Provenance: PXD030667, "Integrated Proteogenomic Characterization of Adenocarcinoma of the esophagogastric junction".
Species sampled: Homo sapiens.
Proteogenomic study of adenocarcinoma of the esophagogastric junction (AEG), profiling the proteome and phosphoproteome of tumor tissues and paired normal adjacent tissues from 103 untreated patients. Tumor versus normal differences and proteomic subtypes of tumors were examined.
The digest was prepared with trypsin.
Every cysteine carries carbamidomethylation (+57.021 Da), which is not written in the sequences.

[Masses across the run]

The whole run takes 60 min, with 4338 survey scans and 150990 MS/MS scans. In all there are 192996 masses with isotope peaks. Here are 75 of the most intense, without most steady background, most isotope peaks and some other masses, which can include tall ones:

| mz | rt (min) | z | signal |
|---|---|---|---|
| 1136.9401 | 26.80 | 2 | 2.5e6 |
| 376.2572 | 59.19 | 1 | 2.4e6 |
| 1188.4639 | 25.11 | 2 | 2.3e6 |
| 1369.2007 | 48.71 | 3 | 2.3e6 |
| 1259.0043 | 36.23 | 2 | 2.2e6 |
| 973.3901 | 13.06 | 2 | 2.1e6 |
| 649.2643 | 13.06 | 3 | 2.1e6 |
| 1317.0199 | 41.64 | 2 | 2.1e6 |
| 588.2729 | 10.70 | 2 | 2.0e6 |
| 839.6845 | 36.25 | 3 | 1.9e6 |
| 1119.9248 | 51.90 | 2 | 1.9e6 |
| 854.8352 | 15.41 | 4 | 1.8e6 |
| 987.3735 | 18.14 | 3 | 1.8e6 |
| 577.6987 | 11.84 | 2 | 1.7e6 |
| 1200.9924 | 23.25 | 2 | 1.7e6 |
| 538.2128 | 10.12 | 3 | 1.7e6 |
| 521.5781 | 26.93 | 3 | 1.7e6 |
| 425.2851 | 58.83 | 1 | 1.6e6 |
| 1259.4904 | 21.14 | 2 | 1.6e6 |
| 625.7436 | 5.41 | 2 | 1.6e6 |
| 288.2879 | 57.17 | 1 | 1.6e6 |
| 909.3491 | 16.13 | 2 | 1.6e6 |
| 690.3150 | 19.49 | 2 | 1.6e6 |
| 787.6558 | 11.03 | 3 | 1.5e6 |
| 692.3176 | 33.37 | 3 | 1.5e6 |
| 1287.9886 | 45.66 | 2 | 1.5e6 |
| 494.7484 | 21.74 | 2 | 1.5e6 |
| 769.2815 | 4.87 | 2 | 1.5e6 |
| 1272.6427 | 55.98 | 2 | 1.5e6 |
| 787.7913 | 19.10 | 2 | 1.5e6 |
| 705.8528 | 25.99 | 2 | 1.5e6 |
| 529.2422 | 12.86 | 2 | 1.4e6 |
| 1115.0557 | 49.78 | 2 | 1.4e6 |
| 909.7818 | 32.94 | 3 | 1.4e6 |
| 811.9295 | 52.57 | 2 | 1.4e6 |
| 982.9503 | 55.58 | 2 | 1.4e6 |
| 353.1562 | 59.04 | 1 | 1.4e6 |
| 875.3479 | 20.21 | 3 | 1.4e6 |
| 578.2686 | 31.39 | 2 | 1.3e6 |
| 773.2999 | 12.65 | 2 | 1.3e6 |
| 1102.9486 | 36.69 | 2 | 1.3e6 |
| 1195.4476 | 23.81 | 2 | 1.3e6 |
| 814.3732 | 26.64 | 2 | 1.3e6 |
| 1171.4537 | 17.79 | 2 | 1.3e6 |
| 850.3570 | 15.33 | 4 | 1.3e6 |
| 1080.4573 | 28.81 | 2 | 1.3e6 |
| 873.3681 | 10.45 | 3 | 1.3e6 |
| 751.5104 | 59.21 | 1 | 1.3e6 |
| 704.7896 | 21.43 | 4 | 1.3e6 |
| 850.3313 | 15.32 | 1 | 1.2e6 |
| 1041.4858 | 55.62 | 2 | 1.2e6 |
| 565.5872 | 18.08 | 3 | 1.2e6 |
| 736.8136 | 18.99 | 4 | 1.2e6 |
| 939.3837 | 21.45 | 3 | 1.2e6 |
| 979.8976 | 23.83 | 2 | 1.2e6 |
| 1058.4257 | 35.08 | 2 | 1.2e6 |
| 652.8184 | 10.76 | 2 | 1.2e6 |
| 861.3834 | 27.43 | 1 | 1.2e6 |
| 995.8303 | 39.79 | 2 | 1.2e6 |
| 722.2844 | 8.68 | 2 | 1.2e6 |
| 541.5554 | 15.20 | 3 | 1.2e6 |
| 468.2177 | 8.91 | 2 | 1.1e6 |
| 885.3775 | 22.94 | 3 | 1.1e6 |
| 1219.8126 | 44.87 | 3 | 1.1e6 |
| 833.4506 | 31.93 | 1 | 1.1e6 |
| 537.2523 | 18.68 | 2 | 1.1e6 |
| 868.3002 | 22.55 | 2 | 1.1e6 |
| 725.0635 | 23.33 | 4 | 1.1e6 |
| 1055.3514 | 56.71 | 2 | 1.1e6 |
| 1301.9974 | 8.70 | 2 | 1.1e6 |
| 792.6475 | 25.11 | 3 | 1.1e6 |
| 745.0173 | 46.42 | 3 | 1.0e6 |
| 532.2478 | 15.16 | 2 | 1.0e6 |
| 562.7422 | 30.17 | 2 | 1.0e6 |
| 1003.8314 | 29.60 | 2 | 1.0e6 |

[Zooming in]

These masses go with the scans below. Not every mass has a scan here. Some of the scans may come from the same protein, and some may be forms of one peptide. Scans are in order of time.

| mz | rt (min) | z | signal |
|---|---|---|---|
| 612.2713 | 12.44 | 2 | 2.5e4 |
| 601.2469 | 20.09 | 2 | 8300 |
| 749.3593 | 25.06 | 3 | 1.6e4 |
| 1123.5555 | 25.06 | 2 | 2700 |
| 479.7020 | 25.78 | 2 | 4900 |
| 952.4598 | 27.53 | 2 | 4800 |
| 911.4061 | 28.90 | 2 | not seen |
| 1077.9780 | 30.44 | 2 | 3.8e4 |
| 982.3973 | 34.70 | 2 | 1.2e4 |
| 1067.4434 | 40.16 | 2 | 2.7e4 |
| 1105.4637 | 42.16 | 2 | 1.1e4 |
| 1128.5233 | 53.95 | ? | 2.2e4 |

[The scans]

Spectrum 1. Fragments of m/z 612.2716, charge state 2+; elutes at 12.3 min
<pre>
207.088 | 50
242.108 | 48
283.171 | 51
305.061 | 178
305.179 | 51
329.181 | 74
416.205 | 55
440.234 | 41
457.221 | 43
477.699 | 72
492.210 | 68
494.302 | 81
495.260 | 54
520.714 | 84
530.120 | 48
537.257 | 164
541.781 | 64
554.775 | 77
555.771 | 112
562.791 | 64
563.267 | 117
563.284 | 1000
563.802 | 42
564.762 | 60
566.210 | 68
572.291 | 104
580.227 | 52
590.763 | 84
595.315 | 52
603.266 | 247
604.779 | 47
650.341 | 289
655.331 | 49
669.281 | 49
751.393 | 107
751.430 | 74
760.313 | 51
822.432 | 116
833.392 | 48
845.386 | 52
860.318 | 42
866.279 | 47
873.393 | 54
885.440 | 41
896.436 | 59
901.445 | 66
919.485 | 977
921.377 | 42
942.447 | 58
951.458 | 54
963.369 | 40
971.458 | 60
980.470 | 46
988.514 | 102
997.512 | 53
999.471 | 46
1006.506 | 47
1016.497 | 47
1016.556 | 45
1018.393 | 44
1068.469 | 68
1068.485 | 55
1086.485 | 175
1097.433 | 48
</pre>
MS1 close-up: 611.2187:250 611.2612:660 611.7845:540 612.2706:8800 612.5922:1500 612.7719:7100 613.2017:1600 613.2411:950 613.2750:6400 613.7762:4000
Peptide call: HS[+79.9663]PATISSSTR
P(correct): 0.99
Lower-ranked matches: -
Protein: T-box transcription factor TBX3 (TBX3, O15119)
Ions assigned: 537.257 is y5+, 650.341 is y6+, 751.393 is y7+, 822.432 is y8+, 919.485 is y9+, 1086.485 is y10+, 305.061 is b2+, 988.514 is y10-H3PO4+, 1068.469 is y10-H2O+, 207.088 is b2-H3PO4+, 669.281 is b6-H2O+, 951.458 is b10-H3PO4+, 563.284 is parent-H3PO4++, 603.266 is parent-H2O++

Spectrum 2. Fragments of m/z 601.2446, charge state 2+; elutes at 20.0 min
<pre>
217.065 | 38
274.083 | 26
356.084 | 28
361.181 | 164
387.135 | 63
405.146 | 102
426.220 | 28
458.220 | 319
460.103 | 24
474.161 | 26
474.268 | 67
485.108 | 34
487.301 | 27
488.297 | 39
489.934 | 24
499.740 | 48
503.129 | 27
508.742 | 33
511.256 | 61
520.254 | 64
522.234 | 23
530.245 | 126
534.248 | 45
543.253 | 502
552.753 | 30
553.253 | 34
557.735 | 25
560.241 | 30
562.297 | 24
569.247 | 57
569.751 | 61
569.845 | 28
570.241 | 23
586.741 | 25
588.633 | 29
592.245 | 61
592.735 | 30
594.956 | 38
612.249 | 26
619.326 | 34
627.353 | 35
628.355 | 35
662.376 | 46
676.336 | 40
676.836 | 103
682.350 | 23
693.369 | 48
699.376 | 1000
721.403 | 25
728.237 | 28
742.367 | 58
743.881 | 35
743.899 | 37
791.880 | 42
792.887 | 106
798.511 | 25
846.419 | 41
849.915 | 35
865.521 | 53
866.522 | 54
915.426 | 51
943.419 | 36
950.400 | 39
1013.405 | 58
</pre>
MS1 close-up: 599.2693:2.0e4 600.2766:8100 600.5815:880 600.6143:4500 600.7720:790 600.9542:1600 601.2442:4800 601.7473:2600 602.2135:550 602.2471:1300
Peptide call: STS[+79.9663]M[+15.9949]PQLGER
P(correct): 0.98
Lower-ranked matches: -
Protein: Phosphatidylcholine transfer protein (PCTP, Q9UKL6)
Ions assigned: 361.181 is y3+, 474.268 is y4+, 699.376 is y6+, 846.419 is y7+, 1013.405 is y8+, 557.735 is y9++, 356.084 is b3+, 503.129 is b4+, 728.237 is b6+, 682.350 is y6-NH3+, 915.426 is y8-H3PO4+, 458.220 is y8-H3PO4++, 508.742 is y9-H3PO4++, 405.146 is b4-H3PO4+, 485.108 is b4-H2O+, 569.247 is parent-CH4SO++, 592.245 is parent-H2O++, 592.735 is parent-NH3++, 569.751 is parent-CH4SO++ 13C

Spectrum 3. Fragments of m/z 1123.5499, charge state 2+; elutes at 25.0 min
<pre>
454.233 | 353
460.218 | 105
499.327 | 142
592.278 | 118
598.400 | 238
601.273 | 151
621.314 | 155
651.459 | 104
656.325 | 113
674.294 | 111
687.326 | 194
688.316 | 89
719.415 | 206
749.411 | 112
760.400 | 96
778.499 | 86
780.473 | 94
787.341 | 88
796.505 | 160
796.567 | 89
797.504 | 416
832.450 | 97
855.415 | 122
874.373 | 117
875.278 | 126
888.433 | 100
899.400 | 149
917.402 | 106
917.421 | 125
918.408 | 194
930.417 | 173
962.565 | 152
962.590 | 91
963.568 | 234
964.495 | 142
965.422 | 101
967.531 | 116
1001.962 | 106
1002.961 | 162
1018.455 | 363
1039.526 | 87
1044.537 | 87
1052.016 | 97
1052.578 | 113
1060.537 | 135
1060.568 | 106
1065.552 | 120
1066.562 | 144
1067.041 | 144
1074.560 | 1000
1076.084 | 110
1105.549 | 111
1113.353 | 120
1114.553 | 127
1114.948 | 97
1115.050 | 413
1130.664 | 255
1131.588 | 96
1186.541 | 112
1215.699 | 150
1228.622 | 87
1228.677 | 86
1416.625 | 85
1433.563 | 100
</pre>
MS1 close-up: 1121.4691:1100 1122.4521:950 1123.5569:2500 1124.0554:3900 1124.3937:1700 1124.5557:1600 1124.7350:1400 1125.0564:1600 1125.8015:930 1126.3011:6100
Peptide call: VDKETNTETPAPS[+79.9663]PTVVRPK
P(correct): 0.95
Lower-ranked matches: -
Protein: Protein KIBRA (WWC1, Q8IX03)
Ions assigned: 499.327 is y4+, 598.400 is y5+, 796.505 is y7+, 1060.568 is y9+, 1131.588 is y10+, 1228.622 is y11+, 687.326 is b6+, 917.421 is b8+, 1018.455 is b9+, 1186.541 is b11+, 874.373 is b16++, 1001.962 is b18++, 778.499 is y7-H2O+, 962.590 is y9-H3PO4+, 1130.664 is y11-H3PO4+, 967.531 is y18-H3PO4++, 454.233 is b4-H2O+, 899.400 is b8-H2O+, 1433.563 is b13-NH3+, 1074.560 is parent-H3PO4++, 1114.553 is parent-H2O++, 1115.050 is parent-NH3++

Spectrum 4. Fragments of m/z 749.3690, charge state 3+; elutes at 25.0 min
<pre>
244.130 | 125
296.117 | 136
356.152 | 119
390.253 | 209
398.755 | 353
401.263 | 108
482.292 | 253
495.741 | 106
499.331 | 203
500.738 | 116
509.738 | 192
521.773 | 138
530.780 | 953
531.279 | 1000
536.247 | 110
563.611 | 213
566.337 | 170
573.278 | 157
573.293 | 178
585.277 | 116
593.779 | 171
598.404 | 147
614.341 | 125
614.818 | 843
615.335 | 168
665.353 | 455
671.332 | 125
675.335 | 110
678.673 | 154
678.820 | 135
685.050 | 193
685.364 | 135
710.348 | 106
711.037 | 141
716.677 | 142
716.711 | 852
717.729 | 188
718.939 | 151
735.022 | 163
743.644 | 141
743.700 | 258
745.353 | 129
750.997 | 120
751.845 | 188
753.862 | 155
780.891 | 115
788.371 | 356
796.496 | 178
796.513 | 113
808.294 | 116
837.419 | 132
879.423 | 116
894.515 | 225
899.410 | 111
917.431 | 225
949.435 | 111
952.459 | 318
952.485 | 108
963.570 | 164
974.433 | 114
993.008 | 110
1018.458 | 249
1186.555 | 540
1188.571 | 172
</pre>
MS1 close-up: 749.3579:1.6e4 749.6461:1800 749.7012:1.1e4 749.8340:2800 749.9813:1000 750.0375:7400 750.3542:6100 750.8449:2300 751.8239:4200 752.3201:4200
The same neutral mass as scan 3, at another charge and at about the same time. Shared peaks include that scan's b8+, b9+, b11+, y4+, y5+ and y7+.
Peptide call: VDKETNTETPAPS[+79.9663]PTVVRPK
P(correct): 0.90
Lower-ranked matches: -
Protein: Protein KIBRA (WWC1, Q8IX03)
Ions assigned: 499.331 is y4+, 598.404 is y5+, 796.496 is y7+, 398.755 is y7++, 530.780 is y9++, 614.818 is y11++, 665.353 is y12++, 837.419 is y15++, 952.459 is y17++, 573.293 is b5+, 788.371 is b7+, 917.431 is b8+, 1018.458 is b9+, 509.738 is b9++, 1186.555 is b11+, 593.779 is b11++, 521.773 is y9-H2O++, 879.423 is y16-NH3++, 899.410 is b8-H2O+, 500.738 is b9-H2O++, 585.277 is b11-NH3++, 716.711 is parent-H3PO4+++, 743.700 is parent-NH3+++, 244.130 is internal-DK, 531.279 is y9++ 13C

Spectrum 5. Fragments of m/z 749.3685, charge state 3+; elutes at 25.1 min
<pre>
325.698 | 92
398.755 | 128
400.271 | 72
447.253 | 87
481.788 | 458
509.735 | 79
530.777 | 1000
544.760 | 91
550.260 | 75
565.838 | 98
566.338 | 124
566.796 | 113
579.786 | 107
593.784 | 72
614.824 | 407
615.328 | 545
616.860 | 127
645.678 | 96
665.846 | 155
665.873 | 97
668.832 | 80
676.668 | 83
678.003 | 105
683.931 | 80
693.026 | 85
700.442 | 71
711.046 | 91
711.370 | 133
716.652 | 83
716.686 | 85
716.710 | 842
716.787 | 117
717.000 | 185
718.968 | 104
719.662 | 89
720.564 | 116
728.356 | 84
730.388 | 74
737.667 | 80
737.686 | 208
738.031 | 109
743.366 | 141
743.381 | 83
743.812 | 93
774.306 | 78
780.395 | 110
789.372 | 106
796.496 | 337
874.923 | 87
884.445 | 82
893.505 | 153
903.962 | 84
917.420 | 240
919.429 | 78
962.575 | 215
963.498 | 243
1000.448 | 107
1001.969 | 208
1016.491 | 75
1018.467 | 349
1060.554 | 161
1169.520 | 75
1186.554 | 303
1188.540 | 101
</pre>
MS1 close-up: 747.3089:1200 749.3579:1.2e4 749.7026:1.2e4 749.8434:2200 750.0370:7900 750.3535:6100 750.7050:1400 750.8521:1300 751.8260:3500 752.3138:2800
The same precursor as scan 4 and at about the same time. Recurring here: scan 4's b9+, b9++, b11+, b11++, y7+, y7++, y9++ and y11++.
Peptide call: VDKETNTETPAPS[+79.9663]PTVVRPK
P(correct): 0.90
Lower-ranked matches: -
Protein: Protein KIBRA (WWC1, Q8IX03)
Ions assigned: 400.271 is y3+, 796.496 is y7+, 398.755 is y7++, 963.498 is y8+, 1060.554 is y9+, 530.777 is y9++, 614.824 is y11++, 780.395 is y14++, 1016.491 is y18++, 678.003 is y18+++, 917.420 is b8+, 1018.467 is b9+, 509.735 is b9++, 1186.554 is b11+, 593.784 is b11++, 1001.969 is b18++, 962.575 is y9-H3PO4+, 481.788 is y9-H3PO4++, 565.838 is y11-H3PO4++, 1000.448 is b9-H2O+, 1169.520 is b11-NH3+, 874.923 is b17-H3PO4++, 716.710 is parent-H3PO4+++, 743.366 is parent-H2O+++, 566.338 is y11-H3PO4++ 13C, 615.328 is y11++ 13C

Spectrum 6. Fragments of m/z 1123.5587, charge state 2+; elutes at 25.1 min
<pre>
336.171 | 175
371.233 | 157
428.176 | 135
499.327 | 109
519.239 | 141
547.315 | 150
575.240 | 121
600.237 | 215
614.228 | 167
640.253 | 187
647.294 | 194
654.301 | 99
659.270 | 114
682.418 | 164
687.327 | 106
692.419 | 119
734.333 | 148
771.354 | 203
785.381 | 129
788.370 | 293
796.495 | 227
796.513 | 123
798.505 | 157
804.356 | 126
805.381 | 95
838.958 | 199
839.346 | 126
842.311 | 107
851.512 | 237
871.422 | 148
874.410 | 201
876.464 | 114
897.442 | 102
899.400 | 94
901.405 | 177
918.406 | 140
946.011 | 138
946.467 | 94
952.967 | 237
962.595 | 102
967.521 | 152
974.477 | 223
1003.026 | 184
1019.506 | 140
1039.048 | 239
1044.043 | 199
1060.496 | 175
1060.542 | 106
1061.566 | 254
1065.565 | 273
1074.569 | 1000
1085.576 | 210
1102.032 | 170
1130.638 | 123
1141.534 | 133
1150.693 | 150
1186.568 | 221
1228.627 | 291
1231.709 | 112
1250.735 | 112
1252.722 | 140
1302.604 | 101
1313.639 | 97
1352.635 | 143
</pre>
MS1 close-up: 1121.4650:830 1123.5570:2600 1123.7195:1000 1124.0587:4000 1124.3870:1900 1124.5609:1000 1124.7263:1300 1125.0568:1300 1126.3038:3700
Same precursor as scan 3 and at about the same time. Shared peaks include that scan's b6+, y4+, y7+ and y11+.
Peptide call: VDKETNTETPAPS[+79.9663]PTVVRPK
P(correct): 0.85
Lower-ranked matches: other 0.15
Protein: Protein KIBRA (WWC1, Q8IX03)
Ions assigned: 499.327 is y4+, 796.495 is y7+, 1060.542 is y9+, 1228.627 is y11+, 687.327 is b6+, 788.370 is b7+, 1186.568 is b11+, 682.418 is y6-NH3+, 946.467 is y8-NH3+, 1130.638 is y11-H3PO4+, 1231.709 is y12-H3PO4+, 838.958 is y16-H3PO4++, 967.521 is y18-H3PO4++, 771.354 is b7-NH3+, 899.400 is b8-H2O+, 1352.635 is b13-H3PO4+, 952.967 is b18-H3PO4++, 1074.569 is parent-H3PO4++

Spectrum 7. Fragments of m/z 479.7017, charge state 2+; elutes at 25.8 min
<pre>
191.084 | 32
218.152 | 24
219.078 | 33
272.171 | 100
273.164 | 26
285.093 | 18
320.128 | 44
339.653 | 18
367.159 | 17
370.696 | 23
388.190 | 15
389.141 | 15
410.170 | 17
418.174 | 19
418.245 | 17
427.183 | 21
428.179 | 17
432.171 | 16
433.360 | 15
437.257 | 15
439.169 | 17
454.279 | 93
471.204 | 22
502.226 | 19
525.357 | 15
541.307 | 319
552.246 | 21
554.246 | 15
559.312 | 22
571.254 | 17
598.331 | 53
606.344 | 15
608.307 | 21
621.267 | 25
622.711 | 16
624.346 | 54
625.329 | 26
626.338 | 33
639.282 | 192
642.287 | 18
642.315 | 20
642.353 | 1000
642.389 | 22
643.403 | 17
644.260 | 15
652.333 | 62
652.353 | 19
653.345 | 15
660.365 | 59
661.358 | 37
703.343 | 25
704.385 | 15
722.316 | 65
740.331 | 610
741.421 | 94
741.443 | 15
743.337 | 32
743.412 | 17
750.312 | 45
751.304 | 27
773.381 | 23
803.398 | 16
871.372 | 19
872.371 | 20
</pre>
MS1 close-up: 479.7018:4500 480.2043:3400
Peptide call: SMTSLS[+79.9663]PR
P(correct): 0.99
Lower-ranked matches: -
Protein: Protein KIBRA (WWC1, Q8IX03)
Ions assigned: 272.171 is y2+, 439.169 is y3+, 552.246 is y4+, 639.282 is y5+, 740.331 is y6+, 871.372 is y7+, 219.078 is b2+, 320.128 is b3+, 454.279 is y4-H3PO4+, 541.307 is y5-H3PO4+, 621.267 is y5-H2O+, 642.353 is y6-H3PO4+, 722.316 is y6-H2O+, 427.183 is y7-H2O++, 389.141 is b4-H2O+, 502.226 is b5-H2O+, 191.084 is a2+, 872.371 is y7+ 13C

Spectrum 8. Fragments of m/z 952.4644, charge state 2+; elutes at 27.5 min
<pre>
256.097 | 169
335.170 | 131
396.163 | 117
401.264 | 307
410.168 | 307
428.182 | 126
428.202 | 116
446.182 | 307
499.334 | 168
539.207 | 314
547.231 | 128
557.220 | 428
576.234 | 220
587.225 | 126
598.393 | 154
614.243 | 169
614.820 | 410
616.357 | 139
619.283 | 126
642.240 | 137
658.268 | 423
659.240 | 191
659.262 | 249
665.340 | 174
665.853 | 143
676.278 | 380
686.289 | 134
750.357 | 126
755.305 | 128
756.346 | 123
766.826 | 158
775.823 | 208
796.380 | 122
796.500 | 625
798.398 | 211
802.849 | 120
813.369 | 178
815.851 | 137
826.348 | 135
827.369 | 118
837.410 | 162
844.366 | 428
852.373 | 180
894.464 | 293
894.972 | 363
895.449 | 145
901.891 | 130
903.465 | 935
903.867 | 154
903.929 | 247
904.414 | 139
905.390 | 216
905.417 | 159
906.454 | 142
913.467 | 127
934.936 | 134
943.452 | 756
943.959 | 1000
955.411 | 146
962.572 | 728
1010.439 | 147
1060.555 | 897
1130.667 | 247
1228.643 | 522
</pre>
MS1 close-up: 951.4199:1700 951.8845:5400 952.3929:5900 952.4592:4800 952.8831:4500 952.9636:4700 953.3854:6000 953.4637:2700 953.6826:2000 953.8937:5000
Against scan 5, this peptide measures about 342.17 Da lighter. The peaks in common include that scan's y7+, y9+ and y11++. Shifted by that mass: scan 5's b11+ to 844.366 (b8+ here).
Peptide call: ETNTETPAPS[+79.9663]PTVVRPK
P(correct): 0.99
Lower-ranked matches: -
Protein: Protein KIBRA (WWC1, Q8IX03)
Ions assigned: 499.334 is y4+, 598.393 is y5+, 796.500 is y7+, 1060.555 is y9+, 1228.643 is y11+, 614.820 is y11++, 665.340 is y12++, 837.410 is y15++, 446.182 is b4+, 676.278 is b6+, 844.366 is b8+, 962.572 is y9-H3PO4+, 1130.667 is y11-H3PO4+, 616.357 is y12-H3PO4++, 428.182 is b4-H2O+, 557.220 is b5-H2O+, 658.268 is b6-H2O+, 659.262 is b6-NH3+, 755.305 is b7-H2O+, 826.348 is b8-H2O+, 1010.439 is b10-H3PO4+, 903.465 is parent-H3PO4++, 943.452 is parent-H2O++, 943.959 is parent-NH3++

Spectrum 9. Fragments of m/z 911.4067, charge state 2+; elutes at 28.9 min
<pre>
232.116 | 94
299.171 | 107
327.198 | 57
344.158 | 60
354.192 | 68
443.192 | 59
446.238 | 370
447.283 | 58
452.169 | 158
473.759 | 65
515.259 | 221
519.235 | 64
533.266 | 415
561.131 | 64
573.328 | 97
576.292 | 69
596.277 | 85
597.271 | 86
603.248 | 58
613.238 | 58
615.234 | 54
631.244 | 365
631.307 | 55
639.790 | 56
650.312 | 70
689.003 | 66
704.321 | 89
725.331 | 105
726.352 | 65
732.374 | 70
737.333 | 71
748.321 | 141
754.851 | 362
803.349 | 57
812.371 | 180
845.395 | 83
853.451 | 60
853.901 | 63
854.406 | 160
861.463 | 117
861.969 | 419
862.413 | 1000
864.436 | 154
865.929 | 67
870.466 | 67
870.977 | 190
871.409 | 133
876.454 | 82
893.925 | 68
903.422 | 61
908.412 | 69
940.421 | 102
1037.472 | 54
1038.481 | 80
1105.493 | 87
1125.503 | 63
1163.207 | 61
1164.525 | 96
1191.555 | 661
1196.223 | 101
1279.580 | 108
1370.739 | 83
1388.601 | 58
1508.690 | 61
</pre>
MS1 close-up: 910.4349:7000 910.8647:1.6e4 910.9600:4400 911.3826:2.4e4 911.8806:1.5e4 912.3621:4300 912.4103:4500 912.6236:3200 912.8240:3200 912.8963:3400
Peptide call: SKTFS[+79.9663]PGPQSQYVCR
P(correct): 0.90
Lower-ranked matches: SKT[+79.9663]FSPGPQSQYVCR 0.05
The doubt is over which residue is modified.
Protein: Protein KIBRA (WWC1, Q8IX03)
Ions assigned (top candidate): 597.271 is y4+, 725.331 is y5+, 812.371 is y6+, 940.421 is y7+, 1037.472 is y8+, 519.235 is y8++, 1191.555 is y10+, 596.277 is y10++, 631.244 is b5+, 1388.601 is b12+, 704.321 is y12-H3PO4++, 1508.690 is y13-H3PO4+, 754.851 is y13-H3PO4++, 299.171 is b3-H2O+, 446.238 is b4-H2O+, 533.266 is b5-H3PO4+, 613.238 is b5-H2O+, 603.248 is a5+, 862.413 is parent-H3PO4++

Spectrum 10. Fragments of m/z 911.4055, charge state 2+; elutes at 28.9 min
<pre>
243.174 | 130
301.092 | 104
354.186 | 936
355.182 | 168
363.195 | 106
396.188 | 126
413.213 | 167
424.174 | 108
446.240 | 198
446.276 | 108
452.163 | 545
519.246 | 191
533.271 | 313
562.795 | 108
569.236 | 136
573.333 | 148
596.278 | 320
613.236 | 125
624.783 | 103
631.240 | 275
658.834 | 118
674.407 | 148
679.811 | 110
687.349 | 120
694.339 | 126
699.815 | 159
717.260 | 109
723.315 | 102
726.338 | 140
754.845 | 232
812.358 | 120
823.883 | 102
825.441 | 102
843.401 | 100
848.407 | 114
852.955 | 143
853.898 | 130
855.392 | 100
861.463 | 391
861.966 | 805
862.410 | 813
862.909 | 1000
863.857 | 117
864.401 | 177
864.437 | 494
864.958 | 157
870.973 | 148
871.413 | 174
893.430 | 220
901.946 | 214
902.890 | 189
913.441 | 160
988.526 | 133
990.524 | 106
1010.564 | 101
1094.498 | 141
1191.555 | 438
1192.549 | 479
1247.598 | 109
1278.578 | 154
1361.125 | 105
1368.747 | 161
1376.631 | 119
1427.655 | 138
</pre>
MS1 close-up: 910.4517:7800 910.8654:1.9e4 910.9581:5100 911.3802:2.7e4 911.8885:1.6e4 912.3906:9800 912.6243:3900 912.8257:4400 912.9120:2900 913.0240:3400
Same precursor as scan 9 and at about the same time. A modification may sit on another residue here, which would move the fragments between the two sites. Shared peaks include scan 9's b5+, y6+, y8++, y10+ and y10++.
Peptide call: SKT[+79.9663]FSPGPQSQYVCR
P(correct): 0.55
Lower-ranked matches: S[+79.9663]KTFSPGPQSQYVCR 0.30; SKTFS[+79.9663]PGPQSQYVCR 0.05
The doubt is over which residue is modified.
Protein: Protein KIBRA (WWC1, Q8IX03)
Ions assigned (top candidate): 812.358 is y6+, 519.246 is y8++, 1094.498 is y9+, 1191.555 is y10+, 596.278 is y10++, 1278.578 is y11+, 631.240 is b5+, 754.845 is y13-H3PO4++, 446.240 is b4-H3PO4+, 533.271 is b5-H3PO4+, 613.236 is b5-H2O+, 687.349 is b7-H3PO4+, 862.410 is parent-H3PO4++, 902.890 is parent-NH3++, 862.909 is parent-H3PO4++ 13C, 1192.549 is y10+ 13C

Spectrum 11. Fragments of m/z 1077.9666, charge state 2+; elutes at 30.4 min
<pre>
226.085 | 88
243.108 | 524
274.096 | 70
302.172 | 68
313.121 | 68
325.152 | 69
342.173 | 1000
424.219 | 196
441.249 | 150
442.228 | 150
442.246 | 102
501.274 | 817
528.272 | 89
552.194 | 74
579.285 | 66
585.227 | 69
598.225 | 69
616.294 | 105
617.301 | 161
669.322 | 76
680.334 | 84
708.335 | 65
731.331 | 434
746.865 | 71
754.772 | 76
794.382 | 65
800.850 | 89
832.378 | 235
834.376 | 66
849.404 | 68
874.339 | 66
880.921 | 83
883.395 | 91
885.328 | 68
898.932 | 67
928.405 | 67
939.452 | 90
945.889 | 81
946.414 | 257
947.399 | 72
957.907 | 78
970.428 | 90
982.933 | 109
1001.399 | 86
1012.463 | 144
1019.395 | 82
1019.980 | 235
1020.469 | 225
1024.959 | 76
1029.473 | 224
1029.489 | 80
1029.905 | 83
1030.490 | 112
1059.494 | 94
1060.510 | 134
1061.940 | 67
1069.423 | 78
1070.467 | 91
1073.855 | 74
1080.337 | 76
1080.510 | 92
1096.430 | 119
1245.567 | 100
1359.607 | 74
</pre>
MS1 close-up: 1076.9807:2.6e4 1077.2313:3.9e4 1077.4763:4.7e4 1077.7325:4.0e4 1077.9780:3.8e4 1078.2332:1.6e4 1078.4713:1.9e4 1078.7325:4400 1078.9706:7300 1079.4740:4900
Peptide call: NQVVSS[+79.9663]TNGELNTDDPTAGR
P(correct): 0.55
Lower-ranked matches: NQVVSST[+79.9663]NGELNTDDPTAGR 0.35; NQVVS[+79.9663]STNGELNTDDPTAGR 0.05
The doubt is over which residue is modified.
Protein: Isoform 3 of Casein kinase I isoform gamma-3 (CSNK1G3, Q9Y6M4-3) (or a close relative)
Ions assigned (top candidate): 501.274 is y5+, 616.294 is y6+, 731.331 is y7+, 832.378 is y8+, 946.414 is y9+, 1059.494 is y10+, 1245.567 is y12+, 1359.607 is y13+, 243.108 is b2+, 342.173 is b3+, 441.249 is b4+, 528.272 is b5+, 1096.430 is b10+, 928.405 is y9-H2O+, 226.085 is b2-NH3+, 325.152 is b3-NH3+, 424.219 is b4-NH3+

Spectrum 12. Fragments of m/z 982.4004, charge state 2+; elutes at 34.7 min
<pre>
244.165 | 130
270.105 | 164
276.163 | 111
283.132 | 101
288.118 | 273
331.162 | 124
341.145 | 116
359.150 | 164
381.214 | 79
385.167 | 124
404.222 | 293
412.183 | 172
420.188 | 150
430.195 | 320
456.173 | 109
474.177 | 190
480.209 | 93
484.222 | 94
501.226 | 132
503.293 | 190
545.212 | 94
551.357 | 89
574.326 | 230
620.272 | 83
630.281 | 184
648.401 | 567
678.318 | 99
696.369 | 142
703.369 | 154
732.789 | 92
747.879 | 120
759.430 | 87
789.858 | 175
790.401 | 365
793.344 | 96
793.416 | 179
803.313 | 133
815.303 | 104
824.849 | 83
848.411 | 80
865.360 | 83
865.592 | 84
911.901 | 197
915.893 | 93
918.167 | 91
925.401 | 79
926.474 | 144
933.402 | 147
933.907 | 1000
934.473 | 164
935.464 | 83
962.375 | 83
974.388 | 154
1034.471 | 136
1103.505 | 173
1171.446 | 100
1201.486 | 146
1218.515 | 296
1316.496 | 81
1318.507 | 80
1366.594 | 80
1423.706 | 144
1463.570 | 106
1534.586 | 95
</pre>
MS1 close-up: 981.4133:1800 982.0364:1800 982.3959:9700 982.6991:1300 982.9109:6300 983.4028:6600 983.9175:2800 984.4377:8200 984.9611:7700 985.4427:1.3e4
Peptide call: ASEAAAFDS[+79.9663]DESEAVGATR
P(correct): 0.99
Lower-ranked matches: -
Protein: Protein KIBRA (WWC1, Q8IX03)
Ions assigned: 276.163 is y2+, 404.222 is y4+, 503.293 is y5+, 574.326 is y6+, 703.369 is y7+, 790.401 is y8+, 1034.471 is y10+, 1201.486 is y11+, 1316.496 is y12+, 1463.570 is y13+, 1534.586 is y14+, 803.313 is y15++, 288.118 is b3+, 359.150 is b4+, 430.195 is b5+, 501.226 is b6+, 1103.505 is y11-H3PO4+, 1218.515 is y12-H3PO4+, 789.858 is y16-H3PO4++, 270.105 is b3-H2O+, 341.145 is b4-H2O+, 412.183 is b5-H2O+, 630.281 is b7-H2O+, 933.402 is parent-H3PO4++

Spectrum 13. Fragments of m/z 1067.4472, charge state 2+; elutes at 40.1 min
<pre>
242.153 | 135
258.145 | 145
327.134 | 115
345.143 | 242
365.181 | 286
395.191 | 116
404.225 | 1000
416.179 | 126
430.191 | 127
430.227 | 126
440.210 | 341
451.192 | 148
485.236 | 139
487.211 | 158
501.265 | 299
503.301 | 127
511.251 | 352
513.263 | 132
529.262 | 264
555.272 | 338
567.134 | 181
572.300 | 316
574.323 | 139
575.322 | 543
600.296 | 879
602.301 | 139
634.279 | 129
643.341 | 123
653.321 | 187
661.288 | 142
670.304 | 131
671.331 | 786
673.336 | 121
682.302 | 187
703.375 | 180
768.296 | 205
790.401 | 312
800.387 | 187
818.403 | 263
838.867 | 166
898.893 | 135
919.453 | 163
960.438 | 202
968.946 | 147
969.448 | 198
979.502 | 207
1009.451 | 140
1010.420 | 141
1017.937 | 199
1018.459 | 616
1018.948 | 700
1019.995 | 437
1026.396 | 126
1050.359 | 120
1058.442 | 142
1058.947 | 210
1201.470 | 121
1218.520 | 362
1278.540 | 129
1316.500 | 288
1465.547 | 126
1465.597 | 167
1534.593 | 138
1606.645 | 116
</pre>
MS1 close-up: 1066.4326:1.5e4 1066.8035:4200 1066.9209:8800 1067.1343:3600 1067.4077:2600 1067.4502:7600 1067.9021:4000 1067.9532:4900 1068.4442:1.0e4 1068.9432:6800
Against scan 12, the neutral mass is about 170.09 Da heavier. Shared peaks include scan 12's y4+, y5+, y6+, y7+, y8+, y11+, y12+ and y14+. Shifted by that mass: that scan's b5+ to 600.296 (b7+ here), b6+ to 671.331 (b8+ here).
Peptide call: LGASEAAAFDS[+79.9663]DESEAVGATR
P(correct): 0.98
Lower-ranked matches: -
Protein: Protein KIBRA (WWC1, Q8IX03)
Ions assigned: 404.225 is y4+, 503.301 is y5+, 574.323 is y6+, 703.375 is y7+, 790.401 is y8+, 919.453 is y9+, 1201.470 is y11+, 1316.500 is y12+, 1534.593 is y14+, 242.153 is b3+, 529.262 is b6+, 600.296 is b7+, 671.331 is b8+, 818.403 is b9+, 1218.520 is y12-H3PO4+, 440.210 is b5-H2O+, 511.251 is b6-H2O+, 653.321 is b8-H2O+, 800.387 is b9-H2O+, 501.265 is a6+, 572.300 is a7+, 643.341 is a8+, 1018.459 is parent-H3PO4++, 1058.442 is parent-H2O++, 1058.947 is parent-NH3++, 345.143 is internal-GASE

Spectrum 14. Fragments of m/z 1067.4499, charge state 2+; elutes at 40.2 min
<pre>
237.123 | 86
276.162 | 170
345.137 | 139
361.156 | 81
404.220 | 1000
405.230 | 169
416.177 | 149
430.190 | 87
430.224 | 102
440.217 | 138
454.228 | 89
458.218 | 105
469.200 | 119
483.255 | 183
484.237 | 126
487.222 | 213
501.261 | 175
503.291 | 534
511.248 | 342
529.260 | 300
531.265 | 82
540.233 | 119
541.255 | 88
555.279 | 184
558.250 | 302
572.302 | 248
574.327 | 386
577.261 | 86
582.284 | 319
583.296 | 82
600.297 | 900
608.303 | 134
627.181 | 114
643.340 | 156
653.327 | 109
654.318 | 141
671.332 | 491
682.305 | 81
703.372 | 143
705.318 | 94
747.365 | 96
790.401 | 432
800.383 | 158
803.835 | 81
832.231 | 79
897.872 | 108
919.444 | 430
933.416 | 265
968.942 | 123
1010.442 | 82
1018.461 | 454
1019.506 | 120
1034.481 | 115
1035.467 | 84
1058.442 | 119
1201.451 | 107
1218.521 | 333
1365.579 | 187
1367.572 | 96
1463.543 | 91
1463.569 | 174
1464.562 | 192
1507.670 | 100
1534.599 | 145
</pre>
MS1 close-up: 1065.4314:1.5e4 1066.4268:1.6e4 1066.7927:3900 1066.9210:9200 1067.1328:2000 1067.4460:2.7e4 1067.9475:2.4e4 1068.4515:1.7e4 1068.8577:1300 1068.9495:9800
The same precursor as scan 13 and at about the same time. Shared peaks include scan 13's y4+, y5+, y6+, y7+, y8+, y9+, y11+ and y14+.
Peptide call: LGASEAAAFDS[+79.9663]DESEAVGATR
P(correct): 0.99
Lower-ranked matches: -
Protein: Protein KIBRA (WWC1, Q8IX03)
Ions assigned: 276.162 is y2+, 404.220 is y4+, 503.291 is y5+, 574.327 is y6+, 703.372 is y7+, 790.401 is y8+, 919.444 is y9+, 1034.481 is y10+, 1201.451 is y11+, 1463.569 is y13+, 1534.599 is y14+, 458.218 is b5+, 529.260 is b6+, 600.297 is b7+, 671.332 is b8+, 933.416 is b10+, 1218.521 is y12-H3PO4+, 1365.579 is y13-H3PO4+, 1507.670 is y15-H3PO4+, 897.872 is y18-H3PO4++, 440.217 is b5-H2O+, 511.248 is b6-H2O+, 582.284 is b7-H2O+, 653.327 is b8-H2O+, 800.383 is b9-H2O+, 430.224 is a5+, 501.261 is a6+, 572.302 is a7+, 643.340 is a8+, 1018.461 is parent-H3PO4++, 1058.442 is parent-H2O++, 345.137 is internal-GASE, 1464.562 is y13+ 13C

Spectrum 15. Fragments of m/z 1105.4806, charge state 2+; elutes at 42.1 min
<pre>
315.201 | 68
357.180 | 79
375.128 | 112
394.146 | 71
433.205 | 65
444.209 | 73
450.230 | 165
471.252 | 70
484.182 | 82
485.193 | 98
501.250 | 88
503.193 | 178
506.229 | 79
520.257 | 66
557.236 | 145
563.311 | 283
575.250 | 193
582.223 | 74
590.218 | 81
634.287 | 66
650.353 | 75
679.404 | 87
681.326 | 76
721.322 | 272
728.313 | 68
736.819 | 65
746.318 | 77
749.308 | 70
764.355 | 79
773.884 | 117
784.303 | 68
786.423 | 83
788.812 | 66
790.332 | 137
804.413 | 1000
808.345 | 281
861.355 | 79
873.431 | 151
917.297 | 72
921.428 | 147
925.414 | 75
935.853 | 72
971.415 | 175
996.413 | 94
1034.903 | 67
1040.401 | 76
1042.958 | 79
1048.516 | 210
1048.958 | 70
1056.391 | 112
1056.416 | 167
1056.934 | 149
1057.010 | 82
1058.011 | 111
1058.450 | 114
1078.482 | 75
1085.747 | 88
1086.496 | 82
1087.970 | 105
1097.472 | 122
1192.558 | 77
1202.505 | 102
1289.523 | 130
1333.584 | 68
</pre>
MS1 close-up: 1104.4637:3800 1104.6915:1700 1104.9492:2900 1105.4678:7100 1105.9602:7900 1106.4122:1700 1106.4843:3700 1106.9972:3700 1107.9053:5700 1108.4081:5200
Peptide call: SLSSSMQSLSSGSS[+79.9663]PGSLTSSR
P(correct): 0.90
Lower-ranked matches: -
Protein: Protein KIBRA (WWC1, Q8IX03)
Ions assigned: 450.230 is y4+, 563.311 is y5+, 650.353 is y6+, 804.413 is y8+, 971.415 is y9+, 1058.450 is y10+, 1202.505 is y12+, 1289.523 is y13+, 721.322 is b7+, 808.345 is b8+, 921.428 is b9+, 433.205 is y4-NH3+, 873.431 is y9-H3PO4+, 1097.472 is y11-H2O+, 736.819 is y15-NH3++, 996.413 is y20-H2O++, 357.180 is b4-H2O+, 444.209 is b5-H2O+, 575.250 is b6-H2O+, 790.332 is b8-H2O+, 1078.482 is b11-NH3+

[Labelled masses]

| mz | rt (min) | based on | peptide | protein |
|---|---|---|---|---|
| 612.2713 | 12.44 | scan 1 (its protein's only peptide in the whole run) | HS[+79.9663]PATISSSTR | TBX3 (rests on one peptide) |
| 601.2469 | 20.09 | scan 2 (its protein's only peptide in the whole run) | STS[+79.9663]M[+15.9949]PQLGER | PCTP (rests on one peptide) |
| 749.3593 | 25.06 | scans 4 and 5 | VDKETNTETPAPS[+79.9663]PTVVRPK | WWC1 |
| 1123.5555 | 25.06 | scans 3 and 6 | VDKETNTETPAPS[+79.9663]PTVVRPK | WWC1 |
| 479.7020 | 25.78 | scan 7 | SMTSLS[+79.9663]PR | WWC1 |
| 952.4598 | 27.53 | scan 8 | ETNTETPAPS[+79.9663]PTVVRPK | WWC1 |
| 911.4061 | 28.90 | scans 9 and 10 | SKTFS[+79.9663]PGPQSQYVCR (site uncertain) | WWC1 |
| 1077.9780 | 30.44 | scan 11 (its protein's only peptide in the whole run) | NQVVSS[+79.9663]TNGELNTDDPTAGR (site uncertain) | CSNK1G3 (or a close relative) (rests on one peptide) |
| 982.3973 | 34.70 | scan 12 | ASEAAAFDS[+79.9663]DESEAVGATR | WWC1 |
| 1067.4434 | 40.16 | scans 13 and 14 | LGASEAAAFDS[+79.9663]DESEAVGATR | WWC1 |
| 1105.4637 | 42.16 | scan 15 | SLSSSMQSLSSGSS[+79.9663]PGSLTSSR | WWC1 |
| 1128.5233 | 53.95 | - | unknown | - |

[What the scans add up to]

- Scans 3, 4, 5, 6, 7, 8, 9, 10, 12, 13, 14 and 15: 7 peptides of Protein KIBRA (WWC1, Q8IX03). These scans cover residues 425-446, 530-537, 641-661, 887-906 and 927-941 of its 1113 residues.